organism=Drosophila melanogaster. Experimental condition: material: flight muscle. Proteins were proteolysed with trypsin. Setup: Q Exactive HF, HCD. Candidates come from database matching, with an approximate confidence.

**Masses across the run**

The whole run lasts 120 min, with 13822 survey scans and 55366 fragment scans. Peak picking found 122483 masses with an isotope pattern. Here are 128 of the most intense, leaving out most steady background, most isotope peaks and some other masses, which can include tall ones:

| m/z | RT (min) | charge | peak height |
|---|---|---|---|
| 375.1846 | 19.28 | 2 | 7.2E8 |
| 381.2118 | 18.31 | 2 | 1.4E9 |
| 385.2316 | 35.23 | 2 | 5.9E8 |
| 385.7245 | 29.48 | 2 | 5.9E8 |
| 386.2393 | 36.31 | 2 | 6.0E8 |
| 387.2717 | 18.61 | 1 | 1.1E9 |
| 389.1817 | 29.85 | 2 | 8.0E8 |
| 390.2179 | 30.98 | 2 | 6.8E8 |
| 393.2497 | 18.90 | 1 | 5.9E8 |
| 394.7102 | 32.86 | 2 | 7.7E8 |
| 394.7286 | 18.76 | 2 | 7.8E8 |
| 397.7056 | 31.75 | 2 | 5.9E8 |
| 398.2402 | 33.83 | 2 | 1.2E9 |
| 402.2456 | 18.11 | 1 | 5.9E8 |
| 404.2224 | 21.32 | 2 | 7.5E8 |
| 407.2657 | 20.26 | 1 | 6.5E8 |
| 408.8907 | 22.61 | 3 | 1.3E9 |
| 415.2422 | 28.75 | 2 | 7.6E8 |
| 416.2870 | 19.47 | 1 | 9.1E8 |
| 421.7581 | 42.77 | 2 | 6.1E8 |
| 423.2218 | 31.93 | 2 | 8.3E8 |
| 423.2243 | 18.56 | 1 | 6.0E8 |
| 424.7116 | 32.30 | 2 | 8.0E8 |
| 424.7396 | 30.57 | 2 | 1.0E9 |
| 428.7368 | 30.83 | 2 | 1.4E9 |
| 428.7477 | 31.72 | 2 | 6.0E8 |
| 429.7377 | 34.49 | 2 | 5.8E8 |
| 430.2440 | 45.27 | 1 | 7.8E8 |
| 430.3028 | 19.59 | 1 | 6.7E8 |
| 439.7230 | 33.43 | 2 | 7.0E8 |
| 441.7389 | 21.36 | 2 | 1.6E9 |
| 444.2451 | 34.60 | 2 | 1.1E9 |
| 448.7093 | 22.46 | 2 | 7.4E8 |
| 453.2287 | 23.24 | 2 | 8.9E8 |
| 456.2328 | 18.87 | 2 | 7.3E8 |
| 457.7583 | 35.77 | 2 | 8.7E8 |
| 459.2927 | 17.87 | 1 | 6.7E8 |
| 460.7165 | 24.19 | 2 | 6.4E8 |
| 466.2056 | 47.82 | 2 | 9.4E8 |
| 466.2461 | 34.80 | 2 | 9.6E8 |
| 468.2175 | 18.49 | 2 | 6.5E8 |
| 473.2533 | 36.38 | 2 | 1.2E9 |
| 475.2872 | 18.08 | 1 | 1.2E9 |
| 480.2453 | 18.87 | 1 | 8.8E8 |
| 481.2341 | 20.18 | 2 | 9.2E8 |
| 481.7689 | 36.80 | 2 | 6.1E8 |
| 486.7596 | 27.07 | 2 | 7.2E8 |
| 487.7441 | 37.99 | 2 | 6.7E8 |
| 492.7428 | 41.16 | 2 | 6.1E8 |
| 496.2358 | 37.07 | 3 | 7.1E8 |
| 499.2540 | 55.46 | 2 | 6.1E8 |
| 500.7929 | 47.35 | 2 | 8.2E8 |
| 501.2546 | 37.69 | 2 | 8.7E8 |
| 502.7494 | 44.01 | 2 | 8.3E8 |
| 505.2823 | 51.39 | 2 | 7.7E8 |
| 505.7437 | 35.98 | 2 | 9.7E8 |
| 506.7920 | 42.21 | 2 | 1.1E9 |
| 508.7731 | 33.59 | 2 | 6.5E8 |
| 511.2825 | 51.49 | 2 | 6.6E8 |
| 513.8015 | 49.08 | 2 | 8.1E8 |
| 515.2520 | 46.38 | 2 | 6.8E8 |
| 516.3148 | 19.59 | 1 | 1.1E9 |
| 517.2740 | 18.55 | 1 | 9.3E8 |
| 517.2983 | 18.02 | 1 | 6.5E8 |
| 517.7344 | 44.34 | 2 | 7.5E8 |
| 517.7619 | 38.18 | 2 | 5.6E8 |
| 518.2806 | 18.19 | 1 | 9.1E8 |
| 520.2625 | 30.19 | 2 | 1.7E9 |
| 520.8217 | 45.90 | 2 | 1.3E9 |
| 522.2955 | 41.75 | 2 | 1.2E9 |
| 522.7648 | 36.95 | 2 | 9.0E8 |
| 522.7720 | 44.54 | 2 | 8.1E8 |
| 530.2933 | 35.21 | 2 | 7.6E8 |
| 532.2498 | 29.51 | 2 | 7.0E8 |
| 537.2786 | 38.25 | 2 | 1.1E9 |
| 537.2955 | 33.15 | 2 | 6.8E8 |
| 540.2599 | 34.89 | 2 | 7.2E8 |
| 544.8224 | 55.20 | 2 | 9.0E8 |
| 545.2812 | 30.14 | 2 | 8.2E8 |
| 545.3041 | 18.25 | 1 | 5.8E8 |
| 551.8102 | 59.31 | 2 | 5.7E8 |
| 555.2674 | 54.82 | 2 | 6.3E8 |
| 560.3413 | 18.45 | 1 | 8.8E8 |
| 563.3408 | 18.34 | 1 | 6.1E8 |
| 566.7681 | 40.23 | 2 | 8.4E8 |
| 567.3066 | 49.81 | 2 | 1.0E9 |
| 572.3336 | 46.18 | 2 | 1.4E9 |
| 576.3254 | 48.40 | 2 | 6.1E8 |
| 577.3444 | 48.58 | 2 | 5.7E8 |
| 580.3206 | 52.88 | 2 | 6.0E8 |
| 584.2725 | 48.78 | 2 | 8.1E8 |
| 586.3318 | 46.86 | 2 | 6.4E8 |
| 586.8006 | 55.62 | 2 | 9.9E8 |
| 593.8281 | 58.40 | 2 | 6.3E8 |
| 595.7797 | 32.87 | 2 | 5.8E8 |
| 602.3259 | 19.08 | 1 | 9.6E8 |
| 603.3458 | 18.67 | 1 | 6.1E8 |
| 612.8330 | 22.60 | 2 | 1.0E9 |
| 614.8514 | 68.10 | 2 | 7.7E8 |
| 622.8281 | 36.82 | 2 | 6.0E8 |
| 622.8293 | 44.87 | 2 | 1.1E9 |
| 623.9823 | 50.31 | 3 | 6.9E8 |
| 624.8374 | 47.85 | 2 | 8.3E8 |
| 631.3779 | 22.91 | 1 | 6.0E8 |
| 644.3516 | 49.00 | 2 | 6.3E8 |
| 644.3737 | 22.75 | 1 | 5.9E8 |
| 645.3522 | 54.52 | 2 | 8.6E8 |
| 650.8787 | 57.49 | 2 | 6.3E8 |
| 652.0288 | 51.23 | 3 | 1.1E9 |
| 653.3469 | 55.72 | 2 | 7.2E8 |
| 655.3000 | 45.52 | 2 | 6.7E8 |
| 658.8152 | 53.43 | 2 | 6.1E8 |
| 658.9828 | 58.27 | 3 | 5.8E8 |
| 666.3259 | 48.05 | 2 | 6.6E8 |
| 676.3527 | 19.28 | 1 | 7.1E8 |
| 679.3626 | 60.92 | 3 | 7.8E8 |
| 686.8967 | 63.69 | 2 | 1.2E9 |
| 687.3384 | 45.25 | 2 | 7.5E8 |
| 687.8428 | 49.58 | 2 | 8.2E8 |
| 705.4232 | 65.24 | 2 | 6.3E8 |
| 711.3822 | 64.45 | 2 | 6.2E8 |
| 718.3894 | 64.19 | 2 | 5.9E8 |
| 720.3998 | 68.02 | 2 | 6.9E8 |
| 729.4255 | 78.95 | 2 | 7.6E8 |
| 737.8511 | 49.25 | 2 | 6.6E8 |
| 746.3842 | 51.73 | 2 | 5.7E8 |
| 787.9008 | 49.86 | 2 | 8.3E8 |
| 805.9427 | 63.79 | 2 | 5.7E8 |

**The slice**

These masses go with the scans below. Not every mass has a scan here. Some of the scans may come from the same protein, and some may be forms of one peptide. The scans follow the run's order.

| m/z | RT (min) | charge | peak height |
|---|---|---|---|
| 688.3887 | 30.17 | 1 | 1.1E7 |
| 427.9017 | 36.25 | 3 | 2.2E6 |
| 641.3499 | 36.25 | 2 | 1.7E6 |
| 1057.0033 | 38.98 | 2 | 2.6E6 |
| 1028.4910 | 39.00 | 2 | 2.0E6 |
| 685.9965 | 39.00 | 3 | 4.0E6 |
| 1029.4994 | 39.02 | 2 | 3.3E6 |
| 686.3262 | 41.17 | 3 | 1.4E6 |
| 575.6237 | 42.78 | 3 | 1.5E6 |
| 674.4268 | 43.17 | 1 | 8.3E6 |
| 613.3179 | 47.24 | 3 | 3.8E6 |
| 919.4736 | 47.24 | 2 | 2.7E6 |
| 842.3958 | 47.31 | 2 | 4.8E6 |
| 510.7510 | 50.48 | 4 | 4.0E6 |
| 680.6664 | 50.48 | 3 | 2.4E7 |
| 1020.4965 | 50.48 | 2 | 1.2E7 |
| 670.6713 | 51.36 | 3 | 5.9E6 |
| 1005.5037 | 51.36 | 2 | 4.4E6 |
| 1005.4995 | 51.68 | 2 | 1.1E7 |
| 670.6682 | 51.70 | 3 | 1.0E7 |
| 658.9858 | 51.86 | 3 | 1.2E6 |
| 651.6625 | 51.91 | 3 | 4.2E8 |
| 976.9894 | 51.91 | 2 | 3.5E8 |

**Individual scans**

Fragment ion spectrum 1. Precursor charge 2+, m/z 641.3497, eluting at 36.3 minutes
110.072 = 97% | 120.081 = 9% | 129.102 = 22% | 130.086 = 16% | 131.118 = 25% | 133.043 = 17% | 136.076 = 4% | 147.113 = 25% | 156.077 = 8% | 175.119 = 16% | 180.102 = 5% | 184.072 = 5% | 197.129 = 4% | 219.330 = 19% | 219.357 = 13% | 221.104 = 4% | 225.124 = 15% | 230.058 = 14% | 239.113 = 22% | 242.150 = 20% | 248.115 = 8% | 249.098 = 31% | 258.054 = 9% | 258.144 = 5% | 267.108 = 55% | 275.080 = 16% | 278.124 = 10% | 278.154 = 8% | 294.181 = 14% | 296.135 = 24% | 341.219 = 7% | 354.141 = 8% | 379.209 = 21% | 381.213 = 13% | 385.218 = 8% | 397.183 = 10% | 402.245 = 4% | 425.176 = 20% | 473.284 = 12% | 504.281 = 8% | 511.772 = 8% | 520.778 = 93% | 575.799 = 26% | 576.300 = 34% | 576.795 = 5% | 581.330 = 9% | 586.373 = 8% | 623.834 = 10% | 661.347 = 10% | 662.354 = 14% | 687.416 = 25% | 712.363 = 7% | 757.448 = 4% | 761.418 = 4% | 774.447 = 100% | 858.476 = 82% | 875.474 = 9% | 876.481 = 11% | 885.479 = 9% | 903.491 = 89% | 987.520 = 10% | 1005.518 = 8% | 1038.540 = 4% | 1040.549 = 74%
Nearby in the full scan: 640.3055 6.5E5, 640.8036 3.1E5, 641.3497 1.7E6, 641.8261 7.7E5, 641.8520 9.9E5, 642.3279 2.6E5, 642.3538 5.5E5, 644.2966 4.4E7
Interpretation: IQHESTLANLR
Confidence: 0.99
From: Myosin heavy chain, muscle (Mhc, P05661)
Fragment assignments:
774.447 → y7
110.072 → imm. H
520.778 → y9++
903.491 → y8
1040.549 → y9
267.108 → int. HE
576.300 → y10-NH3++
249.098 → int. HE-H2O
575.799 → y10-H2O++
687.416 → y6
239.113 → int. HE-CO
379.209 → b3
242.150 → b2
175.119 → y1
225.124 → b2-NH3
473.284 → y4
885.479 → y8-H2O
586.373 → y5
511.772 → y9-H2O++
354.141 → int. HES
385.218 → y3-NH3
402.245 → y3

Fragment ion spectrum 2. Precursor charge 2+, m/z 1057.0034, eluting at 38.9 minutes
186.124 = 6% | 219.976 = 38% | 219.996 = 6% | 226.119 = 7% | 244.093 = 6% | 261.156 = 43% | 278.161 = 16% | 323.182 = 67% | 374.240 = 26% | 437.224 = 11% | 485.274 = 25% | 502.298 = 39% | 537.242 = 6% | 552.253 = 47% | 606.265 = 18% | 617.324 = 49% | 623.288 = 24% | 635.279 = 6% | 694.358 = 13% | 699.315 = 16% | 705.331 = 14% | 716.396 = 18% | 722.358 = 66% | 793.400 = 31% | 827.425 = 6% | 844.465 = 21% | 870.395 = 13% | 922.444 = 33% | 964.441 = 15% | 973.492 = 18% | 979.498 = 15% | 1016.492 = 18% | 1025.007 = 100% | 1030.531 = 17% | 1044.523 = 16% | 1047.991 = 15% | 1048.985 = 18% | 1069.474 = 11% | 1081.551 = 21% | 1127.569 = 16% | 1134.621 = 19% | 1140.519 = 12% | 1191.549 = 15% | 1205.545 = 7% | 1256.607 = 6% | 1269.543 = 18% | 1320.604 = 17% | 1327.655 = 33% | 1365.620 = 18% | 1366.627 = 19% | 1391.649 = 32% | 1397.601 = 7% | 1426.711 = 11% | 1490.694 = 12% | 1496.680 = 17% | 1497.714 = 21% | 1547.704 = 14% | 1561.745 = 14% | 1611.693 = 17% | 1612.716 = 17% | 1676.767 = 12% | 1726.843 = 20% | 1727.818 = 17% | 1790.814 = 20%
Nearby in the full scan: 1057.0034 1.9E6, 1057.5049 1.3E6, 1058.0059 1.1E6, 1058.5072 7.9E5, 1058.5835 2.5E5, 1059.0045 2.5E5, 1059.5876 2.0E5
Interpretation: (cam)-KHNDAVAEM(ox)AEQVDQLNK
Confidence: 0.70
Other candidates: K(cam)HNDAVAEM(ox)AEQVDQLNK [0.15]
Positional isomers that this scan does not fully resolve.
From: Myosin heavy chain, muscle (Mhc, P05661)
Fragment assignments (first sequence):
1025.007 → parent-CH4SO++
323.182 → b2
722.358 → b6
617.324 → y5
552.253 → b4
261.156 → y2
502.298 → y4
922.444 → b8
1327.655 → y12-CH4SO
1391.649 → y12
793.400 → b7
374.240 → y3
485.274 → y4-NH3
623.288 → b5
844.465 → y7
1790.814 → y16
1269.543 → b11
606.265 → b5-NH3
973.492 → y8
716.396 → y6
1320.604 → y11
1611.693 → b14
1496.680 → b13
1044.523 → y9
1127.569 → y10-CH4SO
699.315 → b12++
964.441 → y17++
1047.991 → parent-H2O++
1191.549 → y10
1547.704 → b14-CH4SO
705.331 → b6-NH3
1561.745 → y14
694.358 → a6
870.395 → b15++
1490.694 → y13
1140.519 → b10
1676.767 → y15
437.224 → b3
1069.474 → b9
1426.711 → y13-CH4SO
1397.601 → b12
1205.545 → b11-CH4SO
635.279 → b11++
186.124 → b1
827.425 → y7-NH3
1256.607 → y11-CH4SO
244.093 → int. DQ

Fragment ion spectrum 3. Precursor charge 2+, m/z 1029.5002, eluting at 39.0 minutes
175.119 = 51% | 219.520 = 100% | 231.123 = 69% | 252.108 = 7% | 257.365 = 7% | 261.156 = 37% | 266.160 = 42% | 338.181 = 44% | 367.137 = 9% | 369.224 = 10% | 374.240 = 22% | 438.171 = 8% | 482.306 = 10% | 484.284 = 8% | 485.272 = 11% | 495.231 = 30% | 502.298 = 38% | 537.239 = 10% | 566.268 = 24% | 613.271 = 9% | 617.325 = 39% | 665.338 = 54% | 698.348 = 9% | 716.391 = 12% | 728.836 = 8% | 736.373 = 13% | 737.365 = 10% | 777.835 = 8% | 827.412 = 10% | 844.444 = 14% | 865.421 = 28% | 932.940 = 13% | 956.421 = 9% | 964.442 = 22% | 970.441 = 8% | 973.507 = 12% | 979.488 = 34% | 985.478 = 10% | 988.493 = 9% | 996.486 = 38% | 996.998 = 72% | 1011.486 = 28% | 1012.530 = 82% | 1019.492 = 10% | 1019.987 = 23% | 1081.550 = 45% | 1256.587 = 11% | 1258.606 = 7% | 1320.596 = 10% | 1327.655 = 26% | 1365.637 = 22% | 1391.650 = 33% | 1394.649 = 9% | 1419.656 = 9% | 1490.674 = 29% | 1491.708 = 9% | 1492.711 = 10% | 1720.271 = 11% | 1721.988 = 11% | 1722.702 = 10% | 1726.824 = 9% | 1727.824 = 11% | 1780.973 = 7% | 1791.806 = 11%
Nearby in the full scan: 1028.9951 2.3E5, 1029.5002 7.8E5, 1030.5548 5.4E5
Interpretation: KHNDAVAEM(ox)AEQVDQLNK as its M+2 isotope
Confidence: 0.99
From: Myosin heavy chain, muscle (Mhc, P05661)
Fragment assignments:
665.338 → b6
266.160 → b2
617.325 → y5
996.486 → parent-CH4SO++
502.298 → y4
261.156 → y2
1391.650 → y12
495.231 → b4
865.421 → b8
1327.655 → y12-CH4SO
566.268 → b5
1019.987 → parent-NH3++
374.240 → y3
964.442 → y17++
844.444 → y7
736.373 → b7
973.507 → y8
716.391 → y6
485.272 → y4-NH3
1727.824 → y16-CH4SO iso1
1019.492 → parent-H2O++
1320.596 → y11
1726.824 → y16-CH4SO
367.137 → int. HND
777.835 → b14++
438.171 → int. HNDA
484.284 → y4-H2O

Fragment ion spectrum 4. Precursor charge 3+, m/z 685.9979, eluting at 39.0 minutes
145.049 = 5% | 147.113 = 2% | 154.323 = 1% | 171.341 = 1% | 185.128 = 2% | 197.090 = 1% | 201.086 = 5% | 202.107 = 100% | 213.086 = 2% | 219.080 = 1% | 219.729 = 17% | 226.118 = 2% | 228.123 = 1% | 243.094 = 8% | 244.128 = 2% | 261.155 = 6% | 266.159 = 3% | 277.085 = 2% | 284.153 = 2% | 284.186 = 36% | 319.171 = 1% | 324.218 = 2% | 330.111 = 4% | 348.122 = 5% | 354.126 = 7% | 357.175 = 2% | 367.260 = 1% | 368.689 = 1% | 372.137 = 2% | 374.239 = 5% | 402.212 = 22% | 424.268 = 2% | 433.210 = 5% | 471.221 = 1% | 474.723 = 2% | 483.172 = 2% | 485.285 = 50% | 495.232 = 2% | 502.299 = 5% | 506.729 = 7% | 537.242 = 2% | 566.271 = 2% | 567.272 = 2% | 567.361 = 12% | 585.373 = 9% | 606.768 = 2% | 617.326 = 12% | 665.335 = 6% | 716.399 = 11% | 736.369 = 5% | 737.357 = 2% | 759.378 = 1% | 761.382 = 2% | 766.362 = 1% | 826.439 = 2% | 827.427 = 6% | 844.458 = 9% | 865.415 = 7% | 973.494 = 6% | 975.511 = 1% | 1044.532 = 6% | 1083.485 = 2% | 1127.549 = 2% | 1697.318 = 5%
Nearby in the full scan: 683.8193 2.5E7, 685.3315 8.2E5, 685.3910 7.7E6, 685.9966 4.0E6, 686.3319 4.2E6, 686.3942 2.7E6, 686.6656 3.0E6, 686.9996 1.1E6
Interpretation: KHNDAVAEM(ox)AEQVDQLNK
Confidence: 0.99
From: Myosin heavy chain, muscle (Mhc, P05661)
Fragment assignments:
617.326 → y5
716.399 → y6
844.458 → y7
865.415 → b8
506.729 → b9++
665.335 → b6
1044.532 → y9
261.155 → y2
827.427 → y7-NH3
973.494 → y8
502.299 → y4
374.239 → y3
348.122 → int. AEM(ox)
736.369 → b7
433.210 → b8++
330.111 → int. AEM(ox)-H2O
266.159 → b2
147.113 → y1
606.768 → b11++
566.271 → b5
1083.485 → b10
244.128 → y2-NH3
826.439 → y7-H2O
737.357 → y13-NH3++
357.175 → int. EQV
495.232 → b4
368.689 → b7++
471.221 → int. QVDQ

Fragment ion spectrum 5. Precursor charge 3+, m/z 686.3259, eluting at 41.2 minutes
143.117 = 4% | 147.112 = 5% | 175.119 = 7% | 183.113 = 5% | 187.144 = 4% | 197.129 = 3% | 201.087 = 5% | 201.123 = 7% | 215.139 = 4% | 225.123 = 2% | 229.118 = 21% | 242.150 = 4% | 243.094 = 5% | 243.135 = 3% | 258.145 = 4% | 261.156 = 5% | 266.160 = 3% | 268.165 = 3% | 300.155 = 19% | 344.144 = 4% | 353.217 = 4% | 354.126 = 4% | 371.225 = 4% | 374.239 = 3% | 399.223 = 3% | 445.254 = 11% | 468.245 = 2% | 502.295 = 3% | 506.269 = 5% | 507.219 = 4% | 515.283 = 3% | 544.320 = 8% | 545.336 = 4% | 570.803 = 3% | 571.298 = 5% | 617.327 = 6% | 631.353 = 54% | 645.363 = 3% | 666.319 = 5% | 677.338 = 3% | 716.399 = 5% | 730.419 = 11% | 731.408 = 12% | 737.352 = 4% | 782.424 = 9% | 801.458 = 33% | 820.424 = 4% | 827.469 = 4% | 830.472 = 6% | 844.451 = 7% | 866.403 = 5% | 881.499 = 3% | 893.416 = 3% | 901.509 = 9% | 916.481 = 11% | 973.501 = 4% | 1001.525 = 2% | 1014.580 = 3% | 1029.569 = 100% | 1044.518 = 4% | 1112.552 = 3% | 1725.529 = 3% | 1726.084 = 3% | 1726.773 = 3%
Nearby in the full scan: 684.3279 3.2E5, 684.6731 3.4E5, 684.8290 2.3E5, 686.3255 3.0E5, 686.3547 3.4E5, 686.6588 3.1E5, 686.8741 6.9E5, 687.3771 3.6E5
Compared with scan 4, the neutral mass is about 0.98 Da heavier. Recurring here: scan 4's y2, y3, y4, y5, y6, y7, y8 and y9. Moved by the same mass, divided by the ion's charge: scan 4's b6 to 666.319, b7 to 737.352, b8 to 866.403, b9++ to 507.219.
Interpretation: KHN(deam)DAVAEM(ox)AEQVDQLNK
Confidence: 0.85
From: Myosin heavy chain, muscle (Mhc, P05661)
Fragment assignments:
844.451 → y7
617.327 → y5
716.399 → y6
147.112 → y1
866.403 → b8
261.156 → y2
666.319 → b6
973.501 → y8
737.352 → b7
1044.518 → y9
507.219 → b9++
243.135 → y4-NH3++
266.160 → b2
502.295 → y4
374.239 → y3

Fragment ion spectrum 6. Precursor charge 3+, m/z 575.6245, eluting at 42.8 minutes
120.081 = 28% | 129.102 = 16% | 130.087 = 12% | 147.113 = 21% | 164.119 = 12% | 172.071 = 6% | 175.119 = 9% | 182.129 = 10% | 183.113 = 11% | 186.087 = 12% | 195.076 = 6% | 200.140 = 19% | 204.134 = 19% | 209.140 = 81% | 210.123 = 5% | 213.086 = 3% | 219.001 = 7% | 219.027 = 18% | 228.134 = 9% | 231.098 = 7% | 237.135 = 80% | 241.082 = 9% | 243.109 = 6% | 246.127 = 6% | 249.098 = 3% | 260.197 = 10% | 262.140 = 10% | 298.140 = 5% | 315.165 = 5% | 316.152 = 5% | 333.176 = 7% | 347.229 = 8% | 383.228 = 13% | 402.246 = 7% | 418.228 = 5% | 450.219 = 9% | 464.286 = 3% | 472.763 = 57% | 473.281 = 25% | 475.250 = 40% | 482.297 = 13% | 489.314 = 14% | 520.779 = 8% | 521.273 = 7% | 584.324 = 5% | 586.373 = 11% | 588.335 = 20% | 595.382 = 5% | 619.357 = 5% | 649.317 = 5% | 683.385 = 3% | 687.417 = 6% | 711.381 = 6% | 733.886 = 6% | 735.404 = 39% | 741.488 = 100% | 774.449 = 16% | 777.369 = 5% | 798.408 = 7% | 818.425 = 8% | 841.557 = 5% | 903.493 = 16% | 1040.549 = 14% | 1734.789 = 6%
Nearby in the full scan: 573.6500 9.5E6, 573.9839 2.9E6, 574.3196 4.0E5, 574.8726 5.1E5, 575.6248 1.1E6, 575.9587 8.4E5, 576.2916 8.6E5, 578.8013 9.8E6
Compared with scan 1, the neutral mass is about 443.17 Da heavier. The peaks in common include that scan's y3, y4, y5, y6, y7, y8, y9 and y9++.
Interpretation: EEANIQHESTLANLR
Confidence: 0.90
From: Myosin heavy chain, muscle (Mhc, P05661)
Fragment assignments:
473.281 → y4
774.449 → y7
903.493 → y8
1040.549 → y9
586.373 → y5
175.119 → y1
241.082 → b2-H2O
520.779 → y9++
798.408 → y14++
402.246 → y3
231.098 → a2
687.417 → y6
733.886 → y13++

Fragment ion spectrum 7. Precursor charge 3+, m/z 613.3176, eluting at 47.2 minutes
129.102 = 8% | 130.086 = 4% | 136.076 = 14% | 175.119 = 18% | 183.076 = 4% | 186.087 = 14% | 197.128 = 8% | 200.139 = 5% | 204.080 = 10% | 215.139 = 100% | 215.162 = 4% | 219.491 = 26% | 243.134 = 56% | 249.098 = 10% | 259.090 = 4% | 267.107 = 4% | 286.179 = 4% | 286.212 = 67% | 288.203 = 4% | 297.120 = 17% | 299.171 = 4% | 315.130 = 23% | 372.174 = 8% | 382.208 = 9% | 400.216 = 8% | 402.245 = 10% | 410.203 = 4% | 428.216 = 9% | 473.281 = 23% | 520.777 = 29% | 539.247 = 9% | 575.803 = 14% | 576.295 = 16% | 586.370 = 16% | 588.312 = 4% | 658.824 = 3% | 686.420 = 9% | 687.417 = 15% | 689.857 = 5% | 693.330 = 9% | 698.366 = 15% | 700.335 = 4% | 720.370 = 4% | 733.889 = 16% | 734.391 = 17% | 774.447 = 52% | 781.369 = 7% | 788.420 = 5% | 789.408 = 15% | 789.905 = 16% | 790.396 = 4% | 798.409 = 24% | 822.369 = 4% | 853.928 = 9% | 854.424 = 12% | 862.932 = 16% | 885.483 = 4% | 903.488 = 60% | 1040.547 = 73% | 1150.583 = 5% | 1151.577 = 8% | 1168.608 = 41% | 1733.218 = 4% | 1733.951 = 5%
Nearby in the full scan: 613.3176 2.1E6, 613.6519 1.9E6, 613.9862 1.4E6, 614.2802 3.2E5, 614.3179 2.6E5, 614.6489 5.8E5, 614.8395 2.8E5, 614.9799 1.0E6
Against scan 6, this peptide measures about 113.08 Da heavier. The peaks in common include scan 6's y4, y5, y6, y7, y8, y9, y9++ and y13++.
Interpretation: LEEANIQHESTLANLR
Confidence: 0.99
From: Myosin heavy chain, muscle (Mhc, P05661)
Fragment assignments:
215.139 → a2
1040.547 → y9
903.488 → y8
243.134 → b2
774.447 → y7
1168.608 → y10
520.777 → y9++
315.130 → int. EAN
473.281 → y4
175.119 → y1
734.391 → y13++ iso1
297.120 → int. EAN-H2O
733.889 → y13++
789.905 → y14-NH3++
862.932 → y15++
576.295 → y10-NH3++
586.370 → y5
687.417 → y6
789.408 → y14-H2O++
698.366 → y12++
575.803 → y10-H2O++
186.087 → int. AN
854.424 → y15-NH3++
249.098 → int. HE-H2O
402.245 → y3
853.928 → y15-H2O++
539.247 → b5-H2O
428.216 → int. EANI
1151.577 → y10-NH3
372.174 → b3
400.216 → int. TLAN
781.369 → b7-NH3
1150.583 → y10-H2O
689.857 → y12-NH3++
259.090 → int. EE
885.483 → y8-H2O
267.107 → int. HE
288.203 → y2
299.171 → int. ANI

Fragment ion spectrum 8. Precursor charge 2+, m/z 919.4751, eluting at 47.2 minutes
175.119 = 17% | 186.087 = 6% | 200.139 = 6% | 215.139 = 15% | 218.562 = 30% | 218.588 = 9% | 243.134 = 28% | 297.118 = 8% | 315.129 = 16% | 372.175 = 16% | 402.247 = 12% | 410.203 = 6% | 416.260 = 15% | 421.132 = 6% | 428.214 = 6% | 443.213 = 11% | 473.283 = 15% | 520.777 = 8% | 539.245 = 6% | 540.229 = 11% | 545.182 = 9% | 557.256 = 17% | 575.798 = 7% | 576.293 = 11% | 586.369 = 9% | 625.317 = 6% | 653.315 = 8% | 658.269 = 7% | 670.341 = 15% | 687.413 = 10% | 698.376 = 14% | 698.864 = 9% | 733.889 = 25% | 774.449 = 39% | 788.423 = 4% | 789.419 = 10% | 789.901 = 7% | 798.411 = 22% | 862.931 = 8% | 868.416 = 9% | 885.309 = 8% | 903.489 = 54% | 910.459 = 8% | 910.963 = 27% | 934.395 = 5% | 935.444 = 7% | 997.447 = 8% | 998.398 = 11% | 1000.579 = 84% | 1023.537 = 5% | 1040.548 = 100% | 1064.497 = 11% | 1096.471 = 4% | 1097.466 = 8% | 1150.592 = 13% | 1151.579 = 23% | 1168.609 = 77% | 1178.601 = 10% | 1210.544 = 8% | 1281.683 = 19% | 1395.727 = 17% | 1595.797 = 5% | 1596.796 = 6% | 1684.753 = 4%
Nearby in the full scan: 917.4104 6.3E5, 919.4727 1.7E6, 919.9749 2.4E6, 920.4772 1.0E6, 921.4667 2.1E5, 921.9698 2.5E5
Same neutral mass as scan 7, in a different charge state and at about the same time. Shared peaks include scan 7's y7, y8, y9, y9++, y10, y12++, y13++ and y15++.
Interpretation: LEEANIQHESTLANLR
Confidence: 0.99
From: Myosin heavy chain, muscle (Mhc, P05661)
Fragment assignments:
1040.548 → y9
1168.609 → y10
903.489 → y8
774.449 → y7
243.134 → b2
910.963 → parent-NH3++
733.889 → y13++
1151.579 → y10-NH3
798.411 → b7
1281.683 → y11
175.119 → y1
557.256 → b5
1395.727 → y12
372.175 → b3
315.129 → int. EAN
215.139 → a2
670.341 → b6
473.283 → y4
698.376 → y12++
1150.592 → y10-H2O
402.247 → y3
540.229 → b5-NH3
443.213 → b4
1064.497 → b9
576.293 → y10-NH3++
687.413 → y6
586.369 → y5
297.118 → int. EAN-H2O
653.315 → b6-NH3
520.777 → y9++
910.459 → parent-H2O++
862.931 → y15++
789.901 → y14-NH3++
935.444 → b8
575.798 → y10-H2O++
539.245 → b5-H2O
1596.796 → y14 iso1
186.087 → int. AN
428.214 → int. EANI
1595.797 → y14
1023.537 → y9-NH3

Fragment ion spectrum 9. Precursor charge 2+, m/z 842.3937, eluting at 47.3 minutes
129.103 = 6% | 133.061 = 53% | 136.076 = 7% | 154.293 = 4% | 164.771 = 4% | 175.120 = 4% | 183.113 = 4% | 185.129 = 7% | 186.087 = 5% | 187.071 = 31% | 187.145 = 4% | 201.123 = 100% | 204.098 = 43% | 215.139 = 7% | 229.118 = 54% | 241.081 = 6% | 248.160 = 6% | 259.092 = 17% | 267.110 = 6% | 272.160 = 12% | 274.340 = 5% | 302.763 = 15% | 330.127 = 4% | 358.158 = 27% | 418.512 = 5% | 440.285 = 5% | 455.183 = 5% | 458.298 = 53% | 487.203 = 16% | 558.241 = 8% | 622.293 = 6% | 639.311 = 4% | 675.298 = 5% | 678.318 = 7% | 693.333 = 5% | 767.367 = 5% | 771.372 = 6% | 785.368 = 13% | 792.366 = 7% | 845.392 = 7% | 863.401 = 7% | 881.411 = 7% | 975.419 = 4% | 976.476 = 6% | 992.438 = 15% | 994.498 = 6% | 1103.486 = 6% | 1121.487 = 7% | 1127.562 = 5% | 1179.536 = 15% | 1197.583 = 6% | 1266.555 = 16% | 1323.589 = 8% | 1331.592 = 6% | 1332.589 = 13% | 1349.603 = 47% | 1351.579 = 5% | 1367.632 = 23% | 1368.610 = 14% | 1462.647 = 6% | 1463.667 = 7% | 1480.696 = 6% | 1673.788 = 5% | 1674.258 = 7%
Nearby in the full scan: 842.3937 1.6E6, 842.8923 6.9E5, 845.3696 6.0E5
Interpretation: DLEEANIQHESTLAN
Confidence: 0.99
From: Myosin heavy chain, muscle (Mhc, P05661)
Fragment assignments:
201.123 → a2
229.118 → b2
133.061 → y1
1349.603 → b12-H2O
204.098 → y2
187.071 → y2-NH3
358.158 → b3
259.092 → int. EE
487.203 → b4
1266.555 → b11
1179.536 → b10
785.368 → b7
558.241 → b5
215.139 → int. TL
1463.667 → b13-NH3
185.129 → int. LA
881.411 → y8-H2O
267.110 → int. HE
994.498 → y9-H2O
1480.696 → b13
1197.583 → y11
241.081 → int. EE-H2O
771.372 → y7
767.367 → b7-H2O
186.087 → y2-H2O
675.298 → b12-H2O++
187.145 → int. TL-CO
330.127 → int. EEA

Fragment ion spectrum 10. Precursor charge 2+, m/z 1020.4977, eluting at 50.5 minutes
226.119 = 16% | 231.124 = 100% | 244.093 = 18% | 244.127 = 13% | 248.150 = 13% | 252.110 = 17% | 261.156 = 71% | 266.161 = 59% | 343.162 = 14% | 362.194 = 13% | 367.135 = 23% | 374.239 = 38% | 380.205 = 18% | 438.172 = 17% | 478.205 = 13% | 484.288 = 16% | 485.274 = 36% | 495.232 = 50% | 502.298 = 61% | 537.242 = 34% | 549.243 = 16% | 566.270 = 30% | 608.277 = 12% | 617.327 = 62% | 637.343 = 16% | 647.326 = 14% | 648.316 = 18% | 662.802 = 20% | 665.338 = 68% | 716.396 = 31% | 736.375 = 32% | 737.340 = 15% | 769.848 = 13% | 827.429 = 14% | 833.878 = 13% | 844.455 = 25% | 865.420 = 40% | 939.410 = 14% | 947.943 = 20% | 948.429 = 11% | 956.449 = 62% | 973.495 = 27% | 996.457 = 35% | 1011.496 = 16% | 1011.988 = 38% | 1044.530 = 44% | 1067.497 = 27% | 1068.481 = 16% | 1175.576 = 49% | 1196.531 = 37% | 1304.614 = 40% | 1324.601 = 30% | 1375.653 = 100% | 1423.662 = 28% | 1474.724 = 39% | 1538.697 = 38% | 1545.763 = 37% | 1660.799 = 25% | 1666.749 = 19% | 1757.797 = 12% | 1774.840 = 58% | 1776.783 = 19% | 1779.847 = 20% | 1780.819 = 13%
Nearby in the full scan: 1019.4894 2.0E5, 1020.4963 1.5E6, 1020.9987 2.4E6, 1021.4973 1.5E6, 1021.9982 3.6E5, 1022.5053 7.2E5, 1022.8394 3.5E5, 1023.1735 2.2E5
Against scan 4, the neutral mass is about 15.99 Da lighter. The peaks in common include that scan's y2, y3, y4, y5, y6, y7, y8 and y9. Shifted by that mass: that scan's b10 to 1067.497.
Interpretation: KHNDAVAEMAEQVDQLNK
Confidence: 0.99
From: Myosin heavy chain, muscle (Mhc, P05661)
Fragment assignments:
1375.653 → y12
261.156 → y2
665.338 → b6
617.327 → y5
956.449 → y17++
502.298 → y4
266.161 → b2
1774.840 → y16
495.232 → b4
1175.576 → y10
1044.530 → y9
865.420 → b8
1304.614 → y11
1474.724 → y13
1011.988 → parent-NH3++
374.239 → y3
1538.697 → b14
1545.763 → y14
1196.531 → b11
485.274 → y4-NH3
996.457 → b9
736.375 → b7
716.396 → y6
1324.601 → b12
566.270 → b5
1423.662 → b13
973.495 → y8
1067.497 → b10
844.455 → y7
1660.799 → y15
367.135 → int. HND
662.802 → b12++
1779.847 → b16
947.943 → y17-NH3++
1666.749 → b15
648.316 → b6-NH3
244.093 → int. DQ
380.205 → b3
438.172 → int. HNDA
252.110 → int. HN
1011.496 → parent-H2O++
549.243 → b5-NH3
484.288 → y4-H2O
637.343 → a6
343.162 → int. QVD
827.429 → y7-NH3
647.326 → b6-H2O
248.150 → b2-H2O
769.848 → b14++
362.194 → b3-H2O
833.878 → b15++
244.127 → y2-NH3
478.205 → b4-NH3
1757.797 → y16-NH3

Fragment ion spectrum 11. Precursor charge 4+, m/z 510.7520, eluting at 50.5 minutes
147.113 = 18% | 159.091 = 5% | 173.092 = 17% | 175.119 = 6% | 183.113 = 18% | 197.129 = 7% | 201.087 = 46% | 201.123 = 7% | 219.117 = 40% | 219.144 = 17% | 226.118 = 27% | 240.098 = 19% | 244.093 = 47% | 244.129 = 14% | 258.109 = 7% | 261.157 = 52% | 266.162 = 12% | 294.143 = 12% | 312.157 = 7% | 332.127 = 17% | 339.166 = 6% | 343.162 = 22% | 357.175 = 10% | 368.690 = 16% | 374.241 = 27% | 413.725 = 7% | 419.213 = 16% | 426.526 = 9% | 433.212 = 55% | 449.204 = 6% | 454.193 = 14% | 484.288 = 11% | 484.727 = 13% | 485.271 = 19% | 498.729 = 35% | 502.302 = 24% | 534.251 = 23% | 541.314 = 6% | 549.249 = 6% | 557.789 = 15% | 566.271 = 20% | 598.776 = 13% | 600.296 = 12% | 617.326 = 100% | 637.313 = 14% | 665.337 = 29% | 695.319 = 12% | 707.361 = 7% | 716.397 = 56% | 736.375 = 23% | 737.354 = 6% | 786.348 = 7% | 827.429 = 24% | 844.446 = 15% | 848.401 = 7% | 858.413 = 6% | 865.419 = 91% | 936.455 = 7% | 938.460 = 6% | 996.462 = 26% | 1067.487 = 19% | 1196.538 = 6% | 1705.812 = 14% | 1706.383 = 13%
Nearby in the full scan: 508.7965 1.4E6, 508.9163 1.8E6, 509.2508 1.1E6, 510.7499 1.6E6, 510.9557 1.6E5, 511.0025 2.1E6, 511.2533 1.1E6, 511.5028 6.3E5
Same neutral mass as scan 10, in a different charge state and at about the same time. Recurring here: scan 10's b10, b11, y2, y3, y4, y5, y6 and y7.
Interpretation: KHNDAVAEMAEQVDQLNK
Confidence: 0.99
From: Myosin heavy chain, muscle (Mhc, P05661)
Fragment assignments:
617.326 → y5
865.419 → b8
716.397 → y6
433.212 → b8++
261.157 → y2
244.093 → int. DQ
201.087 → int. AE
498.729 → b9++
665.337 → b6
374.241 → y3
996.462 → b9
827.429 → y7-NH3
502.302 → y4
736.375 → b7
534.251 → b10++
343.162 → int. QVD
566.271 → b5
240.098 → int. EQ-H2O
485.271 → y4-NH3
1067.487 → b10
147.113 → y1
332.127 → int. AEM
173.092 → int. AE-CO
368.690 → b7++
844.446 → y7
244.129 → y2-NH3
598.776 → b11++
266.162 → b2
600.296 → y5-NH3
484.288 → y4-H2O
357.175 → int. EQV
413.725 → y7-H2O++
258.109 → int. EQ
848.401 → b8-NH3
339.166 → int. EQV-H2O
1196.538 → b11
549.249 → b5-NH3

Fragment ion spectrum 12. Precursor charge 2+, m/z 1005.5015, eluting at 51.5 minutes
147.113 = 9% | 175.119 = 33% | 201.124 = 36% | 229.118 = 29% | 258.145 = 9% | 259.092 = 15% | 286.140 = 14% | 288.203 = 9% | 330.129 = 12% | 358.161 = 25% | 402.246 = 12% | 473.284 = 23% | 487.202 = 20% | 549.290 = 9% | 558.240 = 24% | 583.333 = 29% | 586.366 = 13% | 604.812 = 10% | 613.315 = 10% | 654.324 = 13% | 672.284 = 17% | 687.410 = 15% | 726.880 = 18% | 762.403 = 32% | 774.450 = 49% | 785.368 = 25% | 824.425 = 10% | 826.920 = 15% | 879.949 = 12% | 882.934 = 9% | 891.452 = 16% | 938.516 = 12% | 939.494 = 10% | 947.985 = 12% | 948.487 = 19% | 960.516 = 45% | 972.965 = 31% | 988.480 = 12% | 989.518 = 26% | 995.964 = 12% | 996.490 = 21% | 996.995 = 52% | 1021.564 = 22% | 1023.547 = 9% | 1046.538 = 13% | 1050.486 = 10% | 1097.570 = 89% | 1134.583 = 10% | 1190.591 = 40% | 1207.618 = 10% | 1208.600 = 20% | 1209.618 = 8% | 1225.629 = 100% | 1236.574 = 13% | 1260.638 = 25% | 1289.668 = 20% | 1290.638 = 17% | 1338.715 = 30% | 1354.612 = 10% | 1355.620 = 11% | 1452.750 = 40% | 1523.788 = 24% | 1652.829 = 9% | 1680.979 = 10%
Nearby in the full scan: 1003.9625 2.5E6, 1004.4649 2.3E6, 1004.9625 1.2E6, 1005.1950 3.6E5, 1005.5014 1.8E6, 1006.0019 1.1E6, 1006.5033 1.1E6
Compared with scan 8, this peptide measures about 172.05 Da heavier. The peaks in common include scan 8's y1, y3, y4, y5, y6 and y7.
Interpretation: DLEEANIQHE(cam)STLANLR
Confidence: 0.90
From: Myosin heavy chain, muscle (Mhc, P05661)
Fragment assignments:
1225.629 → y10
1097.570 → y9
996.995 → parent-NH3++
774.450 → y7
960.516 → y8
1452.750 → y12
201.124 → a2
175.119 → y1
762.403 → y13++
1338.715 → y11
229.118 → b2
358.161 → b3
785.368 → b7
1523.788 → y13
558.240 → b5
473.284 → y4
996.490 → parent-H2O++
1208.600 → y10-NH3
487.202 → b4
948.487 → y16++ iso1
726.880 → y12++
672.284 → b6
891.452 → y15++
687.410 → y6
826.920 → y14++
259.092 → int. EE
586.366 → y5
947.985 → y16++
330.129 → int. EEA
402.246 → y3
1207.618 → y10-H2O
1050.486 → b9
604.812 → y10-NH3++
613.315 → y10++
1652.829 → y14
882.934 → y15-NH3++
549.290 → y9++
288.203 → y2

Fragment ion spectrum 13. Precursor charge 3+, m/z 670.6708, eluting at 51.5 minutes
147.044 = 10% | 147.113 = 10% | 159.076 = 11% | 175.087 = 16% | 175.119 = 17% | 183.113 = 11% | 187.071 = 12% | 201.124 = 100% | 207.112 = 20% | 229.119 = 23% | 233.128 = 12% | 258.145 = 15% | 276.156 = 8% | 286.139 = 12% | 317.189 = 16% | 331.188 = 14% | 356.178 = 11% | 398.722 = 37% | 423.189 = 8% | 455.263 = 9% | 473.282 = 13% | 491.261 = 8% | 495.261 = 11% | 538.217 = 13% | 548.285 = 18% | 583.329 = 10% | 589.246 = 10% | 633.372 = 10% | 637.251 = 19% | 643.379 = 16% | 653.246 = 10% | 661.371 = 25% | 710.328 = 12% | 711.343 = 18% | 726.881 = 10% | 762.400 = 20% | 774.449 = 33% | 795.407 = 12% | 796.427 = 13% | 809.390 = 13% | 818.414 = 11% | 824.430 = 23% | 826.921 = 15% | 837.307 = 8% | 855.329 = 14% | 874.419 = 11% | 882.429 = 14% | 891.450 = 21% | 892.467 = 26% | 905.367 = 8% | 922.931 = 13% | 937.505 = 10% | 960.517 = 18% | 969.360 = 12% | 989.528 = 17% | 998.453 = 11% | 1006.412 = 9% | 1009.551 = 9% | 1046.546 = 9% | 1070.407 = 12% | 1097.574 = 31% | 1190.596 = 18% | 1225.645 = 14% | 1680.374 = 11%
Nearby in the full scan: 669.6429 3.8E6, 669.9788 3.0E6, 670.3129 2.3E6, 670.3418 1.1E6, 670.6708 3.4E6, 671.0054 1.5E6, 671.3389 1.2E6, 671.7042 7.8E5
The same neutral mass as scan 12, at another charge and at about the same time. Shared peaks include that scan's y7, y8, y9, y10, y12++, y13++, y14++ and y15++.
Interpretation: DLEEANIQHE(cam)STLANLR
Confidence: 0.70
Other candidates: DLEEANIQH(cam)ESTLANLR [0.05]
Positional isomers that this scan does not fully resolve.
From: Myosin heavy chain, muscle (Mhc, P05661), if the peptide is right
Fragment assignments (first sequence):
201.124 → a2
774.449 → y7
1097.574 → y9
229.119 → b2
891.450 → y15++
762.400 → y13++
960.517 → y8
175.119 → y1
826.921 → y14++
882.429 → y15-H2O++
1225.645 → y10
473.282 → y4
818.414 → y14-NH3++
726.881 → y12++

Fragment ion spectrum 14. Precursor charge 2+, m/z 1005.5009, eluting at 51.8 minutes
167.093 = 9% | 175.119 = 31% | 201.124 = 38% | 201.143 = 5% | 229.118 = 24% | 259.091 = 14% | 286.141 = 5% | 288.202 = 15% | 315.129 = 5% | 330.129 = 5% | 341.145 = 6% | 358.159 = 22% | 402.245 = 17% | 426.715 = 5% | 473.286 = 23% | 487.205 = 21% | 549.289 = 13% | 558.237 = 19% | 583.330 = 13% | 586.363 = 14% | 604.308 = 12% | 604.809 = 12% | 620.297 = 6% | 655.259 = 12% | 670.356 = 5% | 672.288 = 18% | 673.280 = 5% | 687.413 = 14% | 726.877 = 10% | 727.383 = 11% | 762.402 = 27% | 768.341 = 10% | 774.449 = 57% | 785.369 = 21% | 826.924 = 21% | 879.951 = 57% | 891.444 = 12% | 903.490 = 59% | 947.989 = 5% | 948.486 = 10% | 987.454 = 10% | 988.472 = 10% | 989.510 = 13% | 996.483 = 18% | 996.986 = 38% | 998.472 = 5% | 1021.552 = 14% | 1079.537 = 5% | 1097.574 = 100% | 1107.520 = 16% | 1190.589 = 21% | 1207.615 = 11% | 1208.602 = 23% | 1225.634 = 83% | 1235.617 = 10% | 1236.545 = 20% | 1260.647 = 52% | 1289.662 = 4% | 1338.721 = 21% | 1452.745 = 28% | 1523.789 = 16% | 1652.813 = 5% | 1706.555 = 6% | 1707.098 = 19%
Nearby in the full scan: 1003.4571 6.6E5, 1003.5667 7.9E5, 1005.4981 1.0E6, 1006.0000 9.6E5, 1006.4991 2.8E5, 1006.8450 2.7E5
Same precursor as scan 12 and at about the same time. A modification may sit on another residue here, which would move the fragments between the two sites. Recurring here: that scan's y12, y12++, y13, y13++, y14, y14++, y15++ and y16++.
Interpretation: DLEEANIQH(cam)ESTLANLR
Confidence: 0.90
From: Myosin heavy chain, muscle (Mhc, P05661)
Fragment assignments:
1097.574 → y9
1225.634 → y10
903.490 → y8
774.449 → y7
201.124 → a2
996.986 → parent-NH3++
175.119 → y1
1452.745 → y12
762.402 → y13++
229.118 → b2
1208.602 → y10-NH3
473.286 → y4
358.159 → b3
1338.721 → y11
785.369 → b7
826.924 → y14++
487.205 → b4
1236.545 → b10
558.237 → b5
996.483 → parent-H2O++
672.288 → b6
402.245 → y3
1107.520 → b9
1523.789 → y13
288.202 → y2
259.091 → int. EE
687.413 → y6
586.363 → y5
549.289 → y9++
604.809 → y10-NH3++
891.444 → y15++
655.259 → b6-NH3
604.308 → y10-H2O++
1207.615 → y10-H2O
727.383 → y12++ iso1
726.877 → y12++
948.486 → y16++ iso1
768.341 → b7-NH3
315.129 → int. EAN
1652.813 → y14
330.129 → int. EEA
947.989 → y16++

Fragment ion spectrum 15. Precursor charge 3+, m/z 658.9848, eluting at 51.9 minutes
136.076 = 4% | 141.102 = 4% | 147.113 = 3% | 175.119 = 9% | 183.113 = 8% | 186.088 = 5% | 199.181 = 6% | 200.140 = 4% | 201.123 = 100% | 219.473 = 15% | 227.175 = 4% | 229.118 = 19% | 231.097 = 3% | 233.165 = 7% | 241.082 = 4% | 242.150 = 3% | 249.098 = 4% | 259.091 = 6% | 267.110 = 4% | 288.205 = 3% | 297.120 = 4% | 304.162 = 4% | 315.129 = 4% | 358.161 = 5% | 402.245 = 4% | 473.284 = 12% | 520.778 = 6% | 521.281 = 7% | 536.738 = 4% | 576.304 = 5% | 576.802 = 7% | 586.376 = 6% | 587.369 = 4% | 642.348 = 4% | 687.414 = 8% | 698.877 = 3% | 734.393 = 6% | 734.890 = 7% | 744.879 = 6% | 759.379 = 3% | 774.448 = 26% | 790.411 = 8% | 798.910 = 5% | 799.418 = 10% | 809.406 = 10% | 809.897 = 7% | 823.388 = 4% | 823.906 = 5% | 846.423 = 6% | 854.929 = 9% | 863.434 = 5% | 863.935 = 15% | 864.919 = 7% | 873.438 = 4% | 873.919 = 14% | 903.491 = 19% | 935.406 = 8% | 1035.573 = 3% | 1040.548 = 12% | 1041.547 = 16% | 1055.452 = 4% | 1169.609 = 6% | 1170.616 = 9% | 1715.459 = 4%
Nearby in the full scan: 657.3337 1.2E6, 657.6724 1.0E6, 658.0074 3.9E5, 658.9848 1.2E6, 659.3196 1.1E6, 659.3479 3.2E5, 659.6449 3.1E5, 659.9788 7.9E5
Relative to scan 14, this peptide measures about 35.05 Da lighter. Shared peaks include scan 14's b3, y1, y2, y3, y4, y6, y7 and y8. Shifted by that mass, divided by the ion's charge: that scan's y14++ to 809.406, y15++ to 873.919.
Interpretation: DLEEANIQHESTLANLR with a sodium ion in place of a proton (+21.982 Da) (unlocalised)
Confidence: 0.90
From: Myosin heavy chain, muscle (Mhc, P05661)
Fragment assignments:
201.123 → a2
774.448 → y7
903.491 → y8
229.118 → b2
873.919 → y15++
473.284 → y4
1040.548 → y9
809.406 → y14++
175.119 → y1
687.414 → y6
935.406 → b8
521.281 → y9++ iso1
864.919 → y15-H2O++
520.778 → y9++
186.088 → int. AN
358.161 → b3
249.098 → int. HE-H2O
536.738 → b9++
402.245 → y3
267.110 → int. HE
242.150 → int. IQ
288.205 → y2

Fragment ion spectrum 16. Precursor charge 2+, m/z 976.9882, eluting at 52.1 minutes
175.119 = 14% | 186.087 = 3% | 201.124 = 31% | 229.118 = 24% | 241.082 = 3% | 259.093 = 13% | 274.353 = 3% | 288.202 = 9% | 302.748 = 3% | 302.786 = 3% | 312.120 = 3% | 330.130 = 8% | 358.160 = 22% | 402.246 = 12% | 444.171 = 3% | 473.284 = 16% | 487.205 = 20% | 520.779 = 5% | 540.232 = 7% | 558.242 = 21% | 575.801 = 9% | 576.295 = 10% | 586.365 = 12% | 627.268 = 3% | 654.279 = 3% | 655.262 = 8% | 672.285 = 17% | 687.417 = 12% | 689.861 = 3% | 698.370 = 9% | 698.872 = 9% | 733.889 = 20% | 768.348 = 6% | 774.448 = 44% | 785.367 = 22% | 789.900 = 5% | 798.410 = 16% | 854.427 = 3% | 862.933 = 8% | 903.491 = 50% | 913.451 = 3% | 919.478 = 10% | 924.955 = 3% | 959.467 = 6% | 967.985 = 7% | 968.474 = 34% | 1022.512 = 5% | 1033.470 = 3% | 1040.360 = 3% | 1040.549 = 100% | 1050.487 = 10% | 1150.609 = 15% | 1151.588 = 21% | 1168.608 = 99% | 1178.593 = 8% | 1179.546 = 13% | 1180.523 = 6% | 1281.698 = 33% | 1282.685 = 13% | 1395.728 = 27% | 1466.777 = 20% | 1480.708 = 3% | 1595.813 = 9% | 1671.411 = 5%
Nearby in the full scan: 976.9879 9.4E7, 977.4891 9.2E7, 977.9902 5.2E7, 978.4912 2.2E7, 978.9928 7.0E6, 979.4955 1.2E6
Relative to scan 14, the neutral mass is about 57.03 Da lighter. Shared peaks include scan 14's y1, y2, y3, y4, y5, y6, y7 and y8. Shifted by that mass, divided by the ion's charge: that scan's b9 to 1050.487, y9 to 1040.549, y9++ to 520.779, y10 to 1168.608, y11 to 1281.698.
Interpretation: DLEEANIQHESTLANLR
Confidence: 0.99
From: Myosin heavy chain, muscle (Mhc, P05661)
Fragment assignments:
1040.549 → y9
1168.608 → y10
903.491 → y8
774.448 → y7
968.474 → parent-NH3++
1281.698 → y11
201.124 → a2
1395.728 → y12
229.118 → b2
358.160 → b3
785.367 → b7
1151.588 → y10-NH3
558.242 → b5
1466.777 → y13
733.889 → y13++
487.205 → b4
672.285 → b6
798.410 → y14++
473.284 → y4
1150.609 → y10-H2O
175.119 → y1
259.093 → int. EE
687.417 → y6
586.365 → y5
402.246 → y3
576.295 → y10-NH3++
919.478 → y16++
1050.487 → b9
288.202 → y2
698.872 → y12++ iso1
698.370 → y12++
1595.813 → y14
575.801 → y10-H2O++
862.933 → y15++
655.262 → b6-NH3
330.130 → int. EEA
967.985 → parent-H2O++
540.232 → b5-H2O
768.348 → b7-NH3
520.779 → y9++
789.900 → y14-NH3++
1480.708 → b13
854.427 → y15-NH3++
241.082 → int. EE-H2O
186.087 → int. AN
689.861 → y12-NH3++
312.120 → int. EEA-H2O
444.171 → int. EEAN
1033.470 → b9-NH3
654.279 → b6-H2O

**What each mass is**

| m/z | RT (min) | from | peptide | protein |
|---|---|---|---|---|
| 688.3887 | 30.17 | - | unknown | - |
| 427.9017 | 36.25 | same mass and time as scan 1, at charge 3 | IQHESTLANLR | Mhc |
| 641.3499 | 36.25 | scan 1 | IQHESTLANLR | Mhc |
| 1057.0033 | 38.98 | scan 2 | (cam)-KHNDAVAEM(ox)AEQVDQLNK (site uncertain) | Mhc |
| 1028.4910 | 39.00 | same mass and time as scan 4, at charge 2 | KHNDAVAEM(ox)AEQVDQLNK | Mhc |
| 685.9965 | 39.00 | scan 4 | KHNDAVAEM(ox)AEQVDQLNK | Mhc |
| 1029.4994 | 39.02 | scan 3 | KHNDAVAEM(ox)AEQVDQLNK as its M+2 isotope | Mhc |
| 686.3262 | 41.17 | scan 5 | KHN(deam)DAVAEM(ox)AEQVDQLNK | Mhc |
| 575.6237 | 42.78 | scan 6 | EEANIQHESTLANLR | Mhc |
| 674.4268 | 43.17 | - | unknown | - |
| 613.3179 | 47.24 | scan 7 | LEEANIQHESTLANLR | Mhc |
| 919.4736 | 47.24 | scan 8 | LEEANIQHESTLANLR | Mhc |
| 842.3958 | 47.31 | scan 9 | DLEEANIQHESTLAN | Mhc |
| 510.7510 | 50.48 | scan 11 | KHNDAVAEMAEQVDQLNK | Mhc |
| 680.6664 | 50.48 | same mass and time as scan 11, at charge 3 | KHNDAVAEMAEQVDQLNK | Mhc |
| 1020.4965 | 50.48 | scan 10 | KHNDAVAEMAEQVDQLNK | Mhc |
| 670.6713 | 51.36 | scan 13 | DLEEANIQHE(cam)STLANLR (uncertain) | Mhc, if the peptide is right |
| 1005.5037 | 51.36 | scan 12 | DLEEANIQHE(cam)STLANLR | Mhc |
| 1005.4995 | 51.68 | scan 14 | DLEEANIQH(cam)ESTLANLR | Mhc |
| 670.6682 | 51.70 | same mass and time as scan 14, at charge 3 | DLEEANIQH(cam)ESTLANLR | Mhc |
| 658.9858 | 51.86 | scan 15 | DLEEANIQHESTLANLR + a sodium ion in place of a proton (+21.982 Da) (site open) | Mhc |
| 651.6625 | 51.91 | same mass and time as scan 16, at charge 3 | DLEEANIQHESTLANLR | Mhc |
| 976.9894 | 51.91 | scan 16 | DLEEANIQHESTLANLR | Mhc |

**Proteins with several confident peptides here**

- Scans 1, 2, 3, 4, 5, 6, 7, 8, 9, 10, 11, 12, 14, 15 and 16: 6 peptides of Myosin heavy chain, muscle (Mhc, P05661). These scans cover residues 1176-1192 and 1194-1211 of its 1962 residues. Scan 13 may belong here too.